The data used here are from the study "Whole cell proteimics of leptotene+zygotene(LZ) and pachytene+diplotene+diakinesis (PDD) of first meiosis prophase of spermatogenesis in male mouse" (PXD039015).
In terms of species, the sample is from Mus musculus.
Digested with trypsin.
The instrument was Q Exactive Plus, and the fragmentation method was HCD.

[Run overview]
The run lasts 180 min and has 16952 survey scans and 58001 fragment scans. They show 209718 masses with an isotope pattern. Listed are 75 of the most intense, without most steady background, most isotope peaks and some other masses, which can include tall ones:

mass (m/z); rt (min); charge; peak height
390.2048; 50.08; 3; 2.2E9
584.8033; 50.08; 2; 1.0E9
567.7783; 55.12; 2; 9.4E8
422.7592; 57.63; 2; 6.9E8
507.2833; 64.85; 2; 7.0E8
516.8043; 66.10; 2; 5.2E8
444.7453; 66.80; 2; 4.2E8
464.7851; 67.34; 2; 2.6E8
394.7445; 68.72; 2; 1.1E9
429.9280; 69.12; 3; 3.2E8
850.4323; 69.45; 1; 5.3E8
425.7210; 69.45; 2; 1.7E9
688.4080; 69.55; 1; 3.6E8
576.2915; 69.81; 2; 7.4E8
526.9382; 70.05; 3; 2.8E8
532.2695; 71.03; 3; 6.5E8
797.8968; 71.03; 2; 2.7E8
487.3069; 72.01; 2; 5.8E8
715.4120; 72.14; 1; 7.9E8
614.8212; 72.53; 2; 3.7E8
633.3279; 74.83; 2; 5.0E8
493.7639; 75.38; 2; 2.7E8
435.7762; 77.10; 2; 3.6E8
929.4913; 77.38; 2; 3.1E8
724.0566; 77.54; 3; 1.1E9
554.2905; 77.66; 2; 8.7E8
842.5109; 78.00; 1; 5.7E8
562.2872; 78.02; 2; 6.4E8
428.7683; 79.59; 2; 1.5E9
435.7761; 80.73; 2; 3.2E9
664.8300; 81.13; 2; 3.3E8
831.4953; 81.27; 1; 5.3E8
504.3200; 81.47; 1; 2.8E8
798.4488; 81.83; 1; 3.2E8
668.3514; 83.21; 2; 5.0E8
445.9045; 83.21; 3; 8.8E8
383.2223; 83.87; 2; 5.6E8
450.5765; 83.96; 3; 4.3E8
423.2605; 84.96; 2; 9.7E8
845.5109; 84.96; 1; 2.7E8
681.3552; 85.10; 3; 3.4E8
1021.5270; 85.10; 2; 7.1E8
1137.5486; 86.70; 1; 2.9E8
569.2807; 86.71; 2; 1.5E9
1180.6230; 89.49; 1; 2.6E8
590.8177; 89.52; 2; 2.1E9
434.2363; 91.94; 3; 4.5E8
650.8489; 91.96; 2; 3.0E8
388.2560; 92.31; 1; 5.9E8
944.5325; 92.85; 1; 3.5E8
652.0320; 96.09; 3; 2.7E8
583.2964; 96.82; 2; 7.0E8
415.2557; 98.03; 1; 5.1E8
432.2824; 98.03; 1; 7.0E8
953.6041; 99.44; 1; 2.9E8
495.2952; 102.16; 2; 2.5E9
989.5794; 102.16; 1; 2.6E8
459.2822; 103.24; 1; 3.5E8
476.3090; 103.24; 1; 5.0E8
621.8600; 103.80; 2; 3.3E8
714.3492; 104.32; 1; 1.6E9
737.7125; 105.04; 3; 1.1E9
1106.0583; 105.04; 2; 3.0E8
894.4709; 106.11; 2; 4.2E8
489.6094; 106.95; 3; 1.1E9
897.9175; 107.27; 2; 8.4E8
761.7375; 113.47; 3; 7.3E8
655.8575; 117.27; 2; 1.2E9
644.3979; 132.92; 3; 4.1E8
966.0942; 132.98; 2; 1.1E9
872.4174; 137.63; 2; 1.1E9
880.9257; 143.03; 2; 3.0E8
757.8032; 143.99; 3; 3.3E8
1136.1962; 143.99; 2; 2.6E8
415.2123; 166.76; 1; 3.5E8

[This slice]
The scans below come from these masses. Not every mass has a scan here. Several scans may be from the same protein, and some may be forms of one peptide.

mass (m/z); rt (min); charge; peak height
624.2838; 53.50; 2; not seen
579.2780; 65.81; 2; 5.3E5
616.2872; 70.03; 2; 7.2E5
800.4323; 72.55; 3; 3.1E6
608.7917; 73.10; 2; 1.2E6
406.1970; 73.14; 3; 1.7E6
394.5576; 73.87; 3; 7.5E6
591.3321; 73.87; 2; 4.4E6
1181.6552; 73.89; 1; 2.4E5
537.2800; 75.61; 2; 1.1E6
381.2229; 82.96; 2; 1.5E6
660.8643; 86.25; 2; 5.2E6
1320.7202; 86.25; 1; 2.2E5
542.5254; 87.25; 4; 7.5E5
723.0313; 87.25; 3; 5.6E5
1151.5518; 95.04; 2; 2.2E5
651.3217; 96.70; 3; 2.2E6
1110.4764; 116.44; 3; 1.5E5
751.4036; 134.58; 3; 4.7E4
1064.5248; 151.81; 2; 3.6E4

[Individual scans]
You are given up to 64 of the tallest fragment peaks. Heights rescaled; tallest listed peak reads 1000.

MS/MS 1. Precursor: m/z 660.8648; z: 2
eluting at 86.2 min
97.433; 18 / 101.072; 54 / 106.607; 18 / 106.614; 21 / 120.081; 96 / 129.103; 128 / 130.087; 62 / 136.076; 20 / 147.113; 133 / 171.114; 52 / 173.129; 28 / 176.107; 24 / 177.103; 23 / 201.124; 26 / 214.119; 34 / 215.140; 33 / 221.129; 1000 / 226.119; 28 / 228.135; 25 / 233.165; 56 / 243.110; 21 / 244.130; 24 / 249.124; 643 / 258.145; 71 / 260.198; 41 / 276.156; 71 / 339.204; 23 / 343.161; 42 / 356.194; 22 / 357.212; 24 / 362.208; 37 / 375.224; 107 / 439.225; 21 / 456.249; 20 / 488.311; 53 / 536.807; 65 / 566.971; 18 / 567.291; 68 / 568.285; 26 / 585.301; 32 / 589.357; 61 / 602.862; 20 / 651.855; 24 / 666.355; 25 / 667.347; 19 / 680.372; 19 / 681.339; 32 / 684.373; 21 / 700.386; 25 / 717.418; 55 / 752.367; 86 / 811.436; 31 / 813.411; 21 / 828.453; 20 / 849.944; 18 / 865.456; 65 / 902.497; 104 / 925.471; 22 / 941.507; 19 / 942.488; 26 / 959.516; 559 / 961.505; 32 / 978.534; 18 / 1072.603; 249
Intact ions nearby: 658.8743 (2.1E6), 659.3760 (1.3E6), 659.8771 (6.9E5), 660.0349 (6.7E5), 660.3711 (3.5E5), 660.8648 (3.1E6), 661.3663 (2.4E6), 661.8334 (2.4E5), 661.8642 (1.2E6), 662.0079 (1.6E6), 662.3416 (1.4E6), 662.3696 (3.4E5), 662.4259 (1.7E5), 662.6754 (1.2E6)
What each peak is: 147.113 (y1); 276.156 (y2); 375.224 (y3); 488.311 (y4); 589.357 (y5); 717.418 (y6); 902.497 (y8); 959.516 (y9); 1072.603 (y10); 536.807 (y10++); 249.124 (b2); 362.208 (b3); 129.103 (y1-H2O); 130.087 (y1-NH3); 258.145 (y2-H2O); 357.212 (y3-H2O); 700.386 (y6-NH3); 828.453 (y7-NH3); 941.507 (y9-H2O); 942.488 (y9-NH3); 221.129 (a2); 651.855 (precursor-H2O++); 171.114 (internal IG); 215.140 (internal TI); 228.135 (internal IGG); 243.110 (internal GGQ); 356.194 (internal IGGQ); 101.072 (imm. Q); 120.081 (imm. F)
Suggested sequence: TFIGGQQTIVEK - 99%
Source protein: X-linked lymphocyte-regulated 5B (Xlr5b, A2BI50)

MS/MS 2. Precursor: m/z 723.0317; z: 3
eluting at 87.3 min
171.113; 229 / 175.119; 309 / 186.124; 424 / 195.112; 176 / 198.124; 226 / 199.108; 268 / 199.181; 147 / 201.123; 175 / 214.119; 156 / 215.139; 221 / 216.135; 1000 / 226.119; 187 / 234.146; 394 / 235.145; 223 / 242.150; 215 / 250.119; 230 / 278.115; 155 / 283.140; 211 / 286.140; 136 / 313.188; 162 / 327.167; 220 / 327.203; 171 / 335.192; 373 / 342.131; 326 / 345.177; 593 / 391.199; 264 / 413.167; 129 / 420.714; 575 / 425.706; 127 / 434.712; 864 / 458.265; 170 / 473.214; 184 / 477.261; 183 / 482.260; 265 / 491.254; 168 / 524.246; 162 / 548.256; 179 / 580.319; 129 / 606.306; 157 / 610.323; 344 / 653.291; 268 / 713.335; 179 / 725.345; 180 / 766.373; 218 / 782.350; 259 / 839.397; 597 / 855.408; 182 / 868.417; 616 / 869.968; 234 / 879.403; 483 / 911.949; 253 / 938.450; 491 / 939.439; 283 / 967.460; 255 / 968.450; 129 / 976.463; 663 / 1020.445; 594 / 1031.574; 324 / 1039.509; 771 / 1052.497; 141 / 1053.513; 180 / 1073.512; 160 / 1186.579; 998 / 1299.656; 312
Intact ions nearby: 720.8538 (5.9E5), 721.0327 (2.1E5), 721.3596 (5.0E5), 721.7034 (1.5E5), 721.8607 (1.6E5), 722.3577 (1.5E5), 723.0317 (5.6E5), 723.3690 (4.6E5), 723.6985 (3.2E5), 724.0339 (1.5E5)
What each peak is: 234.146 (y2); 335.192 (y3); 482.260 (y4); 610.323 (y5); 725.345 (y6); 839.397 (y7); 938.450 (y8); 1039.509 (y9); 1186.579 (y10); 1299.656 (y11); 855.408 (y15++); 911.949 (y16++); 976.463 (y17++); 216.135 (b2); 345.177 (b3); 458.265 (b4); 868.417 (b8); 434.712 (b8++); 491.254 (b9++); 967.460 (b17++); 198.124 (b2-H2O); 199.108 (b2-NH3); 327.167 (b3-H2O); 713.335 (b7-H2O); 425.706 (b8-H2O++); 606.306 (b11-H2O++); 186.124 (internal VN-CO); 201.123 (internal TV); 214.119 (internal VN)
Suggested sequence: SKEIESGHIFTVNDQFTSK - 99%
Source protein: Cullin-3 (Cul3, Q9JLV5)

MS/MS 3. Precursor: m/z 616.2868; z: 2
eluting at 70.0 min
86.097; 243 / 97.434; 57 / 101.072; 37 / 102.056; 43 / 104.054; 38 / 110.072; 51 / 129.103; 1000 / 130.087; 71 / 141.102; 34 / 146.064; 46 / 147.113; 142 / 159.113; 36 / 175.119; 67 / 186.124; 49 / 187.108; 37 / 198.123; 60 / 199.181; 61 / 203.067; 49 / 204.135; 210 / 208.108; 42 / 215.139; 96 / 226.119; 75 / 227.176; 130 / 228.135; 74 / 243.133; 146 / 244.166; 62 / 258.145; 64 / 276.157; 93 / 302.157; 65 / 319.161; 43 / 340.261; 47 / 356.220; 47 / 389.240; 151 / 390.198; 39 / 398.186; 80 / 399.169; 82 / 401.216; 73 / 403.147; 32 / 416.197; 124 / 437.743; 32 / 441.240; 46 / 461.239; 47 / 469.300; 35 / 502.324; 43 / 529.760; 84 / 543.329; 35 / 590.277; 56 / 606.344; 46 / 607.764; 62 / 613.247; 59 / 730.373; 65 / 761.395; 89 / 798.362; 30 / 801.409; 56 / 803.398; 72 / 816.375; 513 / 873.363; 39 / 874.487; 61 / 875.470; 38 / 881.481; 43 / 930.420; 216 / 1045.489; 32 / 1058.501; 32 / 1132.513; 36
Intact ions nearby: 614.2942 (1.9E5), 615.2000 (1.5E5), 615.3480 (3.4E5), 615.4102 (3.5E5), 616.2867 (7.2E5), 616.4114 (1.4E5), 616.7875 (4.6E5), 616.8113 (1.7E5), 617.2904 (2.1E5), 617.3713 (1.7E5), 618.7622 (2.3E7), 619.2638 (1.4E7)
What each peak is: 147.113 (y1); 204.135 (y2); 319.161 (y3); 390.198 (y4); 461.239 (y5); 590.277 (y6); 816.375 (y8); 930.420 (y9); 529.760 (y10++); 302.157 (b2); 416.197 (b3); 129.103 (y1-H2O); 130.087 (y1-NH3); 186.124 (y2-H2O); 187.108 (y2-NH3); 798.362 (y8-H2O); 398.186 (b3-H2O); 399.169 (b3-NH3); 146.064 (a1); 613.247 (internal PEEAAD); 102.056 (imm. E); 104.054 (imm. M)
Suggested sequence: (ac)-MKNPEEAADGK - 99%
Source protein: Ribonuclease H2 subunit C (Rnaseh2c, Q9CQ18)

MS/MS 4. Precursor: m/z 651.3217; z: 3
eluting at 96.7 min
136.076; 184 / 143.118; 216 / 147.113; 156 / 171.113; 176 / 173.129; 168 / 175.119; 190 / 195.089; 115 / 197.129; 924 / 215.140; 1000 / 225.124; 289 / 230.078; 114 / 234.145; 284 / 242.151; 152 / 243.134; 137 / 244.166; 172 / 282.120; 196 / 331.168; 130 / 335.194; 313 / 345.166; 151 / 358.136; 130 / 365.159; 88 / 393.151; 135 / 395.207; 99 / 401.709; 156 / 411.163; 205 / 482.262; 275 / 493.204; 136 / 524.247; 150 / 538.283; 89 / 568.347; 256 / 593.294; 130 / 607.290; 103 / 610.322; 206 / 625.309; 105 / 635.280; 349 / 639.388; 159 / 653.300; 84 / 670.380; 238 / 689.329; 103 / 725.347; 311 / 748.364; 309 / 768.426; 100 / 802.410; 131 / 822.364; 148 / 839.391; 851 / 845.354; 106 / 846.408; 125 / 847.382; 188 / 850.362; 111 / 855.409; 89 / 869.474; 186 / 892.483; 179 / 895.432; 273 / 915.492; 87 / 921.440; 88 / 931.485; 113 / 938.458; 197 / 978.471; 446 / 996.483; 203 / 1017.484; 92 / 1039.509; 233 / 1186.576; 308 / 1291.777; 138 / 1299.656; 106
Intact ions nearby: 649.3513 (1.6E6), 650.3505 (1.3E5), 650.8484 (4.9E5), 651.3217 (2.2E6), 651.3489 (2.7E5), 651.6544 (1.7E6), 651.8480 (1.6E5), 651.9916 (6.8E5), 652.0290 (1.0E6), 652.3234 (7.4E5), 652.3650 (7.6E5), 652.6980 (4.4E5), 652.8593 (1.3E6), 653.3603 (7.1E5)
Against scan 2, this peptide measures about 215.13 Da lighter. Shared peaks include that scan's y5, y6, y7, y8, y9, y10, y11 and y15++. Moved by the same mass: scan 2's b4 to 243.134 (b2 here).
What each peak is: 147.113 (y1); 234.145 (y2); 335.194 (y3); 482.262 (y4); 610.322 (y5); 725.347 (y6); 839.391 (y7); 938.458 (y8); 1039.509 (y9); 1186.576 (y10); 1299.656 (y11); 855.409 (y15++); 243.134 (b2); 593.294 (y5-NH3); 822.364 (y7-NH3); 921.440 (y8-NH3); 846.408 (y15-H2O++); 225.124 (b2-H2O); 635.280 (b6-H2O); 748.364 (b7-H2O); 895.432 (b8-H2O); 996.483 (b9-H2O); 215.140 (a2); 195.089 (internal GH); 230.078 (internal ND); 282.120 (internal SGH); 358.136 (internal NDQ); 395.207 (internal SGHI); 411.163 (internal ESGH)
Suggested sequence: EIESGHIFTVNDQFTSK - 99%
Source protein: Cullin-3 (Cul3, Q9JLV5)

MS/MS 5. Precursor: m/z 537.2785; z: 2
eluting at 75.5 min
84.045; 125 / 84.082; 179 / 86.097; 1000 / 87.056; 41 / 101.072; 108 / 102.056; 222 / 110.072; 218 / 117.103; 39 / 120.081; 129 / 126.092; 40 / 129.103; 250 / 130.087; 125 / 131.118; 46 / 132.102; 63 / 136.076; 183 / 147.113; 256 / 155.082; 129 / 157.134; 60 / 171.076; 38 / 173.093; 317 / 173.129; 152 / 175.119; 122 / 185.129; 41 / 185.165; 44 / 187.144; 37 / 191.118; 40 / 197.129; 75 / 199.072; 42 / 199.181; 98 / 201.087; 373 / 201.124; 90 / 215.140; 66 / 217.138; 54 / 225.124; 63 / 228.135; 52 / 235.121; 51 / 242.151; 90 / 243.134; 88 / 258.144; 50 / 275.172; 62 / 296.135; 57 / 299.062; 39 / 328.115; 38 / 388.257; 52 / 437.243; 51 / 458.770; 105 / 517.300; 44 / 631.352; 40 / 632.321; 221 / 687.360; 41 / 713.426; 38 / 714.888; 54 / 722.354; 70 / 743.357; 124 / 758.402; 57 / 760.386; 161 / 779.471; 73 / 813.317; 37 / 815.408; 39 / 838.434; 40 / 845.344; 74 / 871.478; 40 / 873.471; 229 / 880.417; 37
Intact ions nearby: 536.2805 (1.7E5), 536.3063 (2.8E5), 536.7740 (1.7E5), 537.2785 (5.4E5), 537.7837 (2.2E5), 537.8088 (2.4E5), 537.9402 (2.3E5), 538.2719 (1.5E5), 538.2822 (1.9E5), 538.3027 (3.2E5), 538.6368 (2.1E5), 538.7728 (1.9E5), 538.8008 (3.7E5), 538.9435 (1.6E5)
What each peak is: 147.113 (y1); 275.172 (y2); 388.257 (y3); 517.300 (y4); 632.321 (y5); 760.386 (y6); 873.471 (y7); 437.243 (y7++); 201.087 (b2); 129.103 (y1-H2O); 130.087 (y1-NH3); 258.144 (y2-NH3); 743.357 (y6-NH3); 173.093 (a2); 215.140 (internal EL-CO); 225.124 (internal EL-H2O); 242.151 (internal LQ); 243.134 (internal EL); 84.045 (imm. E-H2O); 84.082 (imm. K-NH3); 86.097 (imm. L/I); 101.072 (imm. Q); 102.056 (imm. E)
Suggested sequence: AELQDELQK - 99%
Source protein: Optic atrophy 3 (Opa3, A0A0U1RPB1)

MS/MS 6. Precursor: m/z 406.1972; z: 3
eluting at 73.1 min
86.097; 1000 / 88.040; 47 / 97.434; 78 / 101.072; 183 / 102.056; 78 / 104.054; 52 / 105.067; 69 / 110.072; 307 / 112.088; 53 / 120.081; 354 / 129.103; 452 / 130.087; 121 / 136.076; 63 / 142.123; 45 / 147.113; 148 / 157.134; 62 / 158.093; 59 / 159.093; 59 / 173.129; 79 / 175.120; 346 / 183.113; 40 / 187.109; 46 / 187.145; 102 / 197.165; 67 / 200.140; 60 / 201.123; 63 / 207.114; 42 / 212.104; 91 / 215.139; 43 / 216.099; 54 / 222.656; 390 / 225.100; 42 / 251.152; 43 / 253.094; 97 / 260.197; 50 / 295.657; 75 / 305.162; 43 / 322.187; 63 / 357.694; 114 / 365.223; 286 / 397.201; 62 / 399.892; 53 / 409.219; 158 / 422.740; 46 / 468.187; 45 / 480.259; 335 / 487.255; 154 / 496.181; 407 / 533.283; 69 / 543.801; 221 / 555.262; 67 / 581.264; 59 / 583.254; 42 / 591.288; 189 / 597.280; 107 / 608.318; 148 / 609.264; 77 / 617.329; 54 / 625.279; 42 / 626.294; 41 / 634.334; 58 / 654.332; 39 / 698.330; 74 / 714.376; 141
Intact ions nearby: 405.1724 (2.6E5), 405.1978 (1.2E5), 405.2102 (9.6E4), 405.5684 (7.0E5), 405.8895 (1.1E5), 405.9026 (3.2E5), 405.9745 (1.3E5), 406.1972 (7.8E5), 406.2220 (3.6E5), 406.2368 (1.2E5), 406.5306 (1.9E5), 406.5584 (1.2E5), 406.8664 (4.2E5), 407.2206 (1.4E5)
What each peak is: 175.120 (y1); 322.187 (y2); 409.219 (y3); 480.259 (y4); 608.318 (y5); 253.094 (b2); 496.181 (b5); 609.264 (b6); 158.093 (y1-NH3); 305.162 (y2-NH3); 591.288 (y5-NH3); 295.657 (y5-H2O++); 225.100 (a2); 468.187 (a5); 86.097 (imm. L/I); 88.040 (imm. D); 101.072 (imm. Q); 110.072 (imm. H); 112.088 (imm. R-NH3); 120.081 (imm. F)
Suggested sequence: HDADGLQASFR - 99%
Source protein: Ribonuclease H2 subunit C (Rnaseh2c, Q9CQ18)

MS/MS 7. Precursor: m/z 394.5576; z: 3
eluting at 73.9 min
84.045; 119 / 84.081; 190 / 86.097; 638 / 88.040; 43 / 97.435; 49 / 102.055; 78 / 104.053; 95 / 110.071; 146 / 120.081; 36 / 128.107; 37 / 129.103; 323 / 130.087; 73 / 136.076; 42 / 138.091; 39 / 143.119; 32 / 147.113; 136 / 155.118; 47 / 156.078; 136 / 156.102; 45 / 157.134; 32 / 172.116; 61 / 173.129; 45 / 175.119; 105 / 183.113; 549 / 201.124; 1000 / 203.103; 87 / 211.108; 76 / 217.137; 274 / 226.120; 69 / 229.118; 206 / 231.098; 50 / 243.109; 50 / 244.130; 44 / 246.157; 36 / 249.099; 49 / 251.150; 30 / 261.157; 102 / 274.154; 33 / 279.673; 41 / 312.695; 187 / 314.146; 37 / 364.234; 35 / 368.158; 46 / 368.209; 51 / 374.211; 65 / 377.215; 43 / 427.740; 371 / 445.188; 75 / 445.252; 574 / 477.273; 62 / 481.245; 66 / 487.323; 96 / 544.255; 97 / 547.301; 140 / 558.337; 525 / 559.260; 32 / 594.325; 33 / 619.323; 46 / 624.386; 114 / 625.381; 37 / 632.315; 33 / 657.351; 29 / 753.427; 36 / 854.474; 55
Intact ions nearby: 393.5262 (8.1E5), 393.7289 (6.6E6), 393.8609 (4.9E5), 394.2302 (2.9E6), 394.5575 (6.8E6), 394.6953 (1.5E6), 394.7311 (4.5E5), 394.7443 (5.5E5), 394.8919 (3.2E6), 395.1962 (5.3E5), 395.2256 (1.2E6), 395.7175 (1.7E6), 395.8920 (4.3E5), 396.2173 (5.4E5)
What each peak is: 147.113 (y1); 261.157 (y2); 487.323 (y4); 624.386 (y5); 312.695 (y5++); 753.427 (y6); 377.215 (y6++); 854.474 (y7); 427.740 (y7++); 477.273 (y8++); 229.118 (b2); 129.103 (y1-H2O); 130.087 (y1-NH3); 244.130 (y2-NH3); 368.209 (y6-H2O++); 211.108 (b2-H2O); 102.055 (a1); 201.124 (a2); 203.103 (internal TE-CO); 231.098 (internal TE); 251.150 (internal HL); 364.234 (internal HLI); 368.158 (internal TEH); 481.245 (internal TEHL); 84.045 (imm. E-H2O); 84.081 (imm. K-NH3); 86.097 (imm. L/I); 110.071 (imm. H)
Suggested sequence: EVVTEHLINK - 99%
Source protein: Cullin-3 (Cul3, Q9JLV5)

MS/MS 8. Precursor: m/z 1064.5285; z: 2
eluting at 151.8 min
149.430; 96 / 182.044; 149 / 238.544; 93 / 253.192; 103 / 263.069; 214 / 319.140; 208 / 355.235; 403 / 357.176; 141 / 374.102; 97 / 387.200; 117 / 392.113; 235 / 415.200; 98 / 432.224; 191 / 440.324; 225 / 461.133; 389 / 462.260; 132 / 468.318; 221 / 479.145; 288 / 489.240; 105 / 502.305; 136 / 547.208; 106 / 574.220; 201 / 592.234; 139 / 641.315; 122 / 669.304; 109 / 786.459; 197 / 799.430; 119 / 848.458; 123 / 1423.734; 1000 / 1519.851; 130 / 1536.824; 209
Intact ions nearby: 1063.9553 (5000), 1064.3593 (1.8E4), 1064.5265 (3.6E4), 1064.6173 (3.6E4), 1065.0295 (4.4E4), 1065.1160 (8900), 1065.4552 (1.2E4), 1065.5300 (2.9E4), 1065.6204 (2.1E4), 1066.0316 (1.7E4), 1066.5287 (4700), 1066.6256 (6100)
What each peak is: 462.260 (y4); 1423.734 (y12); 1536.824 (y13); 263.069 (b2); 392.113 (b3); 479.145 (b4); 592.234 (b5); 374.102 (b3-H2O); 461.133 (b4-H2O); 574.220 (b5-H2O); 641.315 (b6-CH4SO)
Suggested sequence: DM(ox)ESLLPLMNMVIYSIDK - 90%
Source protein: PAT complex subunit CCDC47 (Ccdc47, Q9D024)

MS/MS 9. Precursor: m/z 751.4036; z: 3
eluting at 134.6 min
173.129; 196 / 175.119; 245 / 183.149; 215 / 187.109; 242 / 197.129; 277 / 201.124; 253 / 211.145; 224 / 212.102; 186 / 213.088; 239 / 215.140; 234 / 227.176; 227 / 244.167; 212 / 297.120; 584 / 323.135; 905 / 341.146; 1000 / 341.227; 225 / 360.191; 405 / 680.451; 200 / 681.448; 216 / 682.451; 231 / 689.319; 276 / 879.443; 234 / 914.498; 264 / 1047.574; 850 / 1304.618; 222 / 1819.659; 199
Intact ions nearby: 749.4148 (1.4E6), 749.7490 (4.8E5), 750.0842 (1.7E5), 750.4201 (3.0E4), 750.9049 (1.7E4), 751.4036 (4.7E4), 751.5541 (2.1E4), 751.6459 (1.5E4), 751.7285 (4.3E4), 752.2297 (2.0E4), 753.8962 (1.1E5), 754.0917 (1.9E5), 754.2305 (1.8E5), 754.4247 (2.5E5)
What each peak is: none made
Suggested sequence: no reliable match

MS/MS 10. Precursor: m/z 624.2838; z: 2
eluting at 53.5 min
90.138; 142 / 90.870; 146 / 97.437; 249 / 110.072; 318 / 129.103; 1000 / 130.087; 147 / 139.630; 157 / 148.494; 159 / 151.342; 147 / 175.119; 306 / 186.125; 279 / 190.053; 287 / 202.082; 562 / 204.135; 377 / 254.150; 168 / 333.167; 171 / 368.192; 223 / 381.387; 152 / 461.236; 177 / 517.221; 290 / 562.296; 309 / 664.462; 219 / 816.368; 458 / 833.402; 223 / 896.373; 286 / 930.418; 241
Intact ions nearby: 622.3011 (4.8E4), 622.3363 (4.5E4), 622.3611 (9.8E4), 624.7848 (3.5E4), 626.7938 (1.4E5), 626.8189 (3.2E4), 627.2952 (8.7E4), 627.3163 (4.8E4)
Against scan 3, the neutral mass is about 15.99 Da heavier. Shared peaks include that scan's y2, y5, y8 and y9.
What each peak is: 204.135 (y2); 461.236 (y5); 816.368 (y8); 930.418 (y9); 190.053 (b1); 129.103 (y1-H2O); 130.087 (y1-NH3); 186.125 (y2-H2O); 254.150 (b2-CH4SO); 368.192 (b3-CH4SO)
Suggested sequence: (ac)-M(ox)KNPEEAADGK - 99%
Source protein: Ribonuclease H2 subunit C (Rnaseh2c, Q9CQ18)

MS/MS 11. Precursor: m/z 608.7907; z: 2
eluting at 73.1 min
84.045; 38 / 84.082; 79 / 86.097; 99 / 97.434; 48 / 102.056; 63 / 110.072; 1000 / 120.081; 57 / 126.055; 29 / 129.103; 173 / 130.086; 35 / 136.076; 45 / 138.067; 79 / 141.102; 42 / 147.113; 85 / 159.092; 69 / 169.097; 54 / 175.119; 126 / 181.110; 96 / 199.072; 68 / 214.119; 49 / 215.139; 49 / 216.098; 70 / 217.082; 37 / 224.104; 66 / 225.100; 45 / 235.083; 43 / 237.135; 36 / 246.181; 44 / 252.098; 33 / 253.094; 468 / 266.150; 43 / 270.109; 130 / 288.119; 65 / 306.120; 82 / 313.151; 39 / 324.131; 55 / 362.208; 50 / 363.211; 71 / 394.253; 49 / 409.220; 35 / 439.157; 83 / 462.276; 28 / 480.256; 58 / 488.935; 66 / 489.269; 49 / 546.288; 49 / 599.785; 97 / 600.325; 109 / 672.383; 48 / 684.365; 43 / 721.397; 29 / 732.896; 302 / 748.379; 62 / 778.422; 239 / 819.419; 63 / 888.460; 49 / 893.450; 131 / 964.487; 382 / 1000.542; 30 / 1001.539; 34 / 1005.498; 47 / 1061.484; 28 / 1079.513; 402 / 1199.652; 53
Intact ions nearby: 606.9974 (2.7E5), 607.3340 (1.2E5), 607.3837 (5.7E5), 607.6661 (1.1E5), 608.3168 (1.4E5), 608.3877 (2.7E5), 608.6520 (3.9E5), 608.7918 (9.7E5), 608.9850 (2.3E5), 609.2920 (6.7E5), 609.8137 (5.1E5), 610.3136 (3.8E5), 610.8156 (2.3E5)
The same neutral mass as scan 6, in a different charge state and at about the same time. Shared peaks include scan 6's b2, y1, y3 and y4.
What each peak is: 175.119 (y1); 409.220 (y3); 480.256 (y4); 721.397 (y6); 778.422 (y7); 893.450 (y8); 964.487 (y9); 1079.513 (y10); 253.094 (b2); 324.131 (b3); 439.157 (b4); 235.083 (b2-H2O); 306.120 (b3-H2O); 225.100 (a2); 599.785 (precursor-H2O++); 84.045 (imm. Q-NH3); 86.097 (imm. L/I); 110.072 (imm. H); 120.081 (imm. F)
Suggested sequence: HDADGLQASFR - 99%
Source protein: Ribonuclease H2 subunit C (Rnaseh2c, Q9CQ18)

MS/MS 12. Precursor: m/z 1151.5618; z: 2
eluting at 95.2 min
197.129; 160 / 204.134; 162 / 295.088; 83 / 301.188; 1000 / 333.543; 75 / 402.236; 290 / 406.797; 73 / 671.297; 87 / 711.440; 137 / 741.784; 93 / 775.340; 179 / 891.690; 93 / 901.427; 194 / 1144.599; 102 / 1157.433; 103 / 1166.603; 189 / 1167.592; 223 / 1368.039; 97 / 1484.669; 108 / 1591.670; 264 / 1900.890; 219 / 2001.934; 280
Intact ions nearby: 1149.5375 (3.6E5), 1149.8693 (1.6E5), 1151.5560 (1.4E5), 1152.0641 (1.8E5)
What each peak is: 204.134 (y2); 301.188 (y3); 402.236 (y4); 711.440 (y7); 1144.599 (y12); 775.340 (b6); 1591.670 (b15); 1900.890 (b18); 2001.934 (b19); 197.129 (internal PV)
Suggested sequence: SRWDETPASQMGGSTPVLTPGK - 90%
Source protein: Splicing factor 3B subunit 1 (Sf3b1, Q99NB9)

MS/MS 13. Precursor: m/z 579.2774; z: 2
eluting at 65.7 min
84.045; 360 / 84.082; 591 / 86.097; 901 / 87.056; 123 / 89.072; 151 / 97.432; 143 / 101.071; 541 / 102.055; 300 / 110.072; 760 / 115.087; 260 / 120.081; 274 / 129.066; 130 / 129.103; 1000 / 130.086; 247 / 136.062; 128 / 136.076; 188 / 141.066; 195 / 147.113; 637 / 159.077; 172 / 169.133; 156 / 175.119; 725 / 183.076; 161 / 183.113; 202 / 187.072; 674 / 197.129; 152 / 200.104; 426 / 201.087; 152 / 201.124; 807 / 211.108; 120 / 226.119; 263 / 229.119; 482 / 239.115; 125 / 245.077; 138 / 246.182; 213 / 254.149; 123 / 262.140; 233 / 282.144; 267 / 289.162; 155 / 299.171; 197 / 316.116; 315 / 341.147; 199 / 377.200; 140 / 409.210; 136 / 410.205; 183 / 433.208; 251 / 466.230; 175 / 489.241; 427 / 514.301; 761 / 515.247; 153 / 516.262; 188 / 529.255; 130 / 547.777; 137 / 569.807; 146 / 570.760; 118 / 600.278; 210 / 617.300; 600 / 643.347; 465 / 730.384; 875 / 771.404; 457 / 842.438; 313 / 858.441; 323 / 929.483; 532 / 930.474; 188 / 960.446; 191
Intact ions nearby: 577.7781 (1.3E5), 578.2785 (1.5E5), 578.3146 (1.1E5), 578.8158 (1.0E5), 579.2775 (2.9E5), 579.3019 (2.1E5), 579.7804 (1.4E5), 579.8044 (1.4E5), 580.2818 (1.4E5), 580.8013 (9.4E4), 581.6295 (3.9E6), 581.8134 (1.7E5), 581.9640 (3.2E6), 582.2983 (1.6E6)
What each peak is: 175.119 (y1); 514.301 (y4); 643.347 (y5); 771.404 (y6); 842.438 (y7); 187.072 (b2); 316.116 (b3); 377.200 (y6-H2O++); 159.077 (a2); 570.760 (precursor-NH3++); 84.045 (imm. E-H2O); 86.097 (imm. L/I); 101.071 (imm. Q); 102.055 (imm. E)
Suggested sequence: ADEAQEPLER - 99%
Source protein: Ribonuclease H2 subunit C (Rnaseh2c, Q9CQ18)
Further peaks fit a co-eluting peptide: EVAQLQAENR/2 at m/z 579.30, with 229.119 (b2); 289.162 (y2); 489.241 (y4); 617.300 (y5); 730.384 (y6); 929.483 (y8)

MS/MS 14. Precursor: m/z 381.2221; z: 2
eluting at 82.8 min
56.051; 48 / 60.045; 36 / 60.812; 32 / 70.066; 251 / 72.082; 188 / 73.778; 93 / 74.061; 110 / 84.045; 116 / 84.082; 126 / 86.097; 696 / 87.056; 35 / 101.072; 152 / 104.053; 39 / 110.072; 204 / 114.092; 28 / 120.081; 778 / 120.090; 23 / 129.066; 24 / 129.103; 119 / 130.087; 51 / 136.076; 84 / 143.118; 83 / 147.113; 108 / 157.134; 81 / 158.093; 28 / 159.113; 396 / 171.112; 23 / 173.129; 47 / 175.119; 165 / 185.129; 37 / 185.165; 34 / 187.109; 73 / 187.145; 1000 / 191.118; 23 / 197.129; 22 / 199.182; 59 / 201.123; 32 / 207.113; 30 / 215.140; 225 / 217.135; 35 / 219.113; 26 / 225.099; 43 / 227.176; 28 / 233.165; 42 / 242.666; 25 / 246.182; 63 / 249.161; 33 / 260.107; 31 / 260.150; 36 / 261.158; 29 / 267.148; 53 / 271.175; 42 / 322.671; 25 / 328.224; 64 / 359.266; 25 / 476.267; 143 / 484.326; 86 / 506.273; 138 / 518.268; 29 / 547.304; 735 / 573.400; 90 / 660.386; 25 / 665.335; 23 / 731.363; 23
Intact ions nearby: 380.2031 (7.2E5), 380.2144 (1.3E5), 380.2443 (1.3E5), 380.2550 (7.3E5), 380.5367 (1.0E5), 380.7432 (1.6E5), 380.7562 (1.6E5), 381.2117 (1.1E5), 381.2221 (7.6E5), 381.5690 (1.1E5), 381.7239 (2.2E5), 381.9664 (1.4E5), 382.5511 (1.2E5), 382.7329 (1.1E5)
What each peak is: 175.119 (y1); 476.267 (y4); 547.304 (y5); 660.386 (y6); 215.140 (b2); 158.093 (y1-NH3); 271.175 (y2-NH3); 197.129 (b2-H2O); 74.061 (a1); 187.145 (a2); 101.072 (internal AG-CO); 129.066 (internal AG); 157.134 (internal LA-CO); 185.129 (internal LA); 260.107 (internal AGM); 86.097 (imm. L/I); 104.053 (imm. M)
Suggested sequence: TLAGMLR - 99%
Source protein: Protein CIP2A (Cip2a, Q8BWY9)

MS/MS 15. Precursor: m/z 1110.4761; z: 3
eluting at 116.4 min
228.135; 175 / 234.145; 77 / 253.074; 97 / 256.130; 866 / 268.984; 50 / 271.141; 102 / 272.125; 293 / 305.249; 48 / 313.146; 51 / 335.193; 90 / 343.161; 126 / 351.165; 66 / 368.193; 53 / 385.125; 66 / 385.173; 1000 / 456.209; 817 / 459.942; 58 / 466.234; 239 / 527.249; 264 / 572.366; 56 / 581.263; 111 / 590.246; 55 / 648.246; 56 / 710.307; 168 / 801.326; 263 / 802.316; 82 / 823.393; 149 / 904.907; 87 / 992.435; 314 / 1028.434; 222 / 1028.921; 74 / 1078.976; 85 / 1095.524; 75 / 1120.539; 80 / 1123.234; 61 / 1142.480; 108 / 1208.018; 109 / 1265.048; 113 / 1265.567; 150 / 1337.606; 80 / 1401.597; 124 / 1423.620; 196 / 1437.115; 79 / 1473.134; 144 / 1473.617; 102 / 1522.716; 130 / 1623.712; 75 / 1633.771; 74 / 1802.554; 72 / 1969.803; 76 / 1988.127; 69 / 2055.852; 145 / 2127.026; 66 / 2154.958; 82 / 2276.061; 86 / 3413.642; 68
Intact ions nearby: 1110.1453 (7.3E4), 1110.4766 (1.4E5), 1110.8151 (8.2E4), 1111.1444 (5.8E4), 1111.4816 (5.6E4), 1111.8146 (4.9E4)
What each peak is: none made
Suggested sequence: unassigned

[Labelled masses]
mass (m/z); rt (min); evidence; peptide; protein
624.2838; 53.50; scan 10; (ac)-M(ox)KNPEEAADGK; Rnaseh2c
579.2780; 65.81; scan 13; ADEAQEPLER; Rnaseh2c
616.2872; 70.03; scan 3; (ac)-MKNPEEAADGK; Rnaseh2c
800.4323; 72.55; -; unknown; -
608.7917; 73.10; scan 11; HDADGLQASFR; Rnaseh2c
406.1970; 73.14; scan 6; HDADGLQASFR; Rnaseh2c
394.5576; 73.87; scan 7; EVVTEHLINK; Cul3
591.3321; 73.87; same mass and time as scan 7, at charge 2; EVVTEHLINK; Cul3
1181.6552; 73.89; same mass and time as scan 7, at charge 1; EVVTEHLINK; Cul3
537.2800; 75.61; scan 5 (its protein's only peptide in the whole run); AELQDELQK; Opa3 (rests on one peptide)
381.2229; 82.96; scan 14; TLAGMLR; Cip2a
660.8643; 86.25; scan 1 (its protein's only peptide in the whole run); TFIGGQQTIVEK; Xlr5b (rests on one peptide)
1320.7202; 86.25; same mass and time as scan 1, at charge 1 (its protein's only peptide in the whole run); TFIGGQQTIVEK; Xlr5b (rests on one peptide)
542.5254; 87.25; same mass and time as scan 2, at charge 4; SKEIESGHIFTVNDQFTSK; Cul3
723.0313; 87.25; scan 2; SKEIESGHIFTVNDQFTSK; Cul3
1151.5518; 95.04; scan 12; SRWDETPASQMGGSTPVLTPGK; Sf3b1
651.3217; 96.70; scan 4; EIESGHIFTVNDQFTSK; Cul3
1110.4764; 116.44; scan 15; unknown; -
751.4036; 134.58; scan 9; unknown; -
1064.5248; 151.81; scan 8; DM(ox)ESLLPLMNMVIYSIDK; Ccdc47

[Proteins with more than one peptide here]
- Scans 2, 4 and 7: 3 peptides of Cullin-3 (Cul3, Q9JLV5). These scans cover residues 79-88 and 650-668 of its 768 residues.
- Scans 3, 6, 10, 11 and 13: 3 peptides of Ribonuclease H2 subunit C (Rnaseh2c, Q9CQ18). These scans cover residues 1-11, 54-64 and 107-116 of its 166 residues.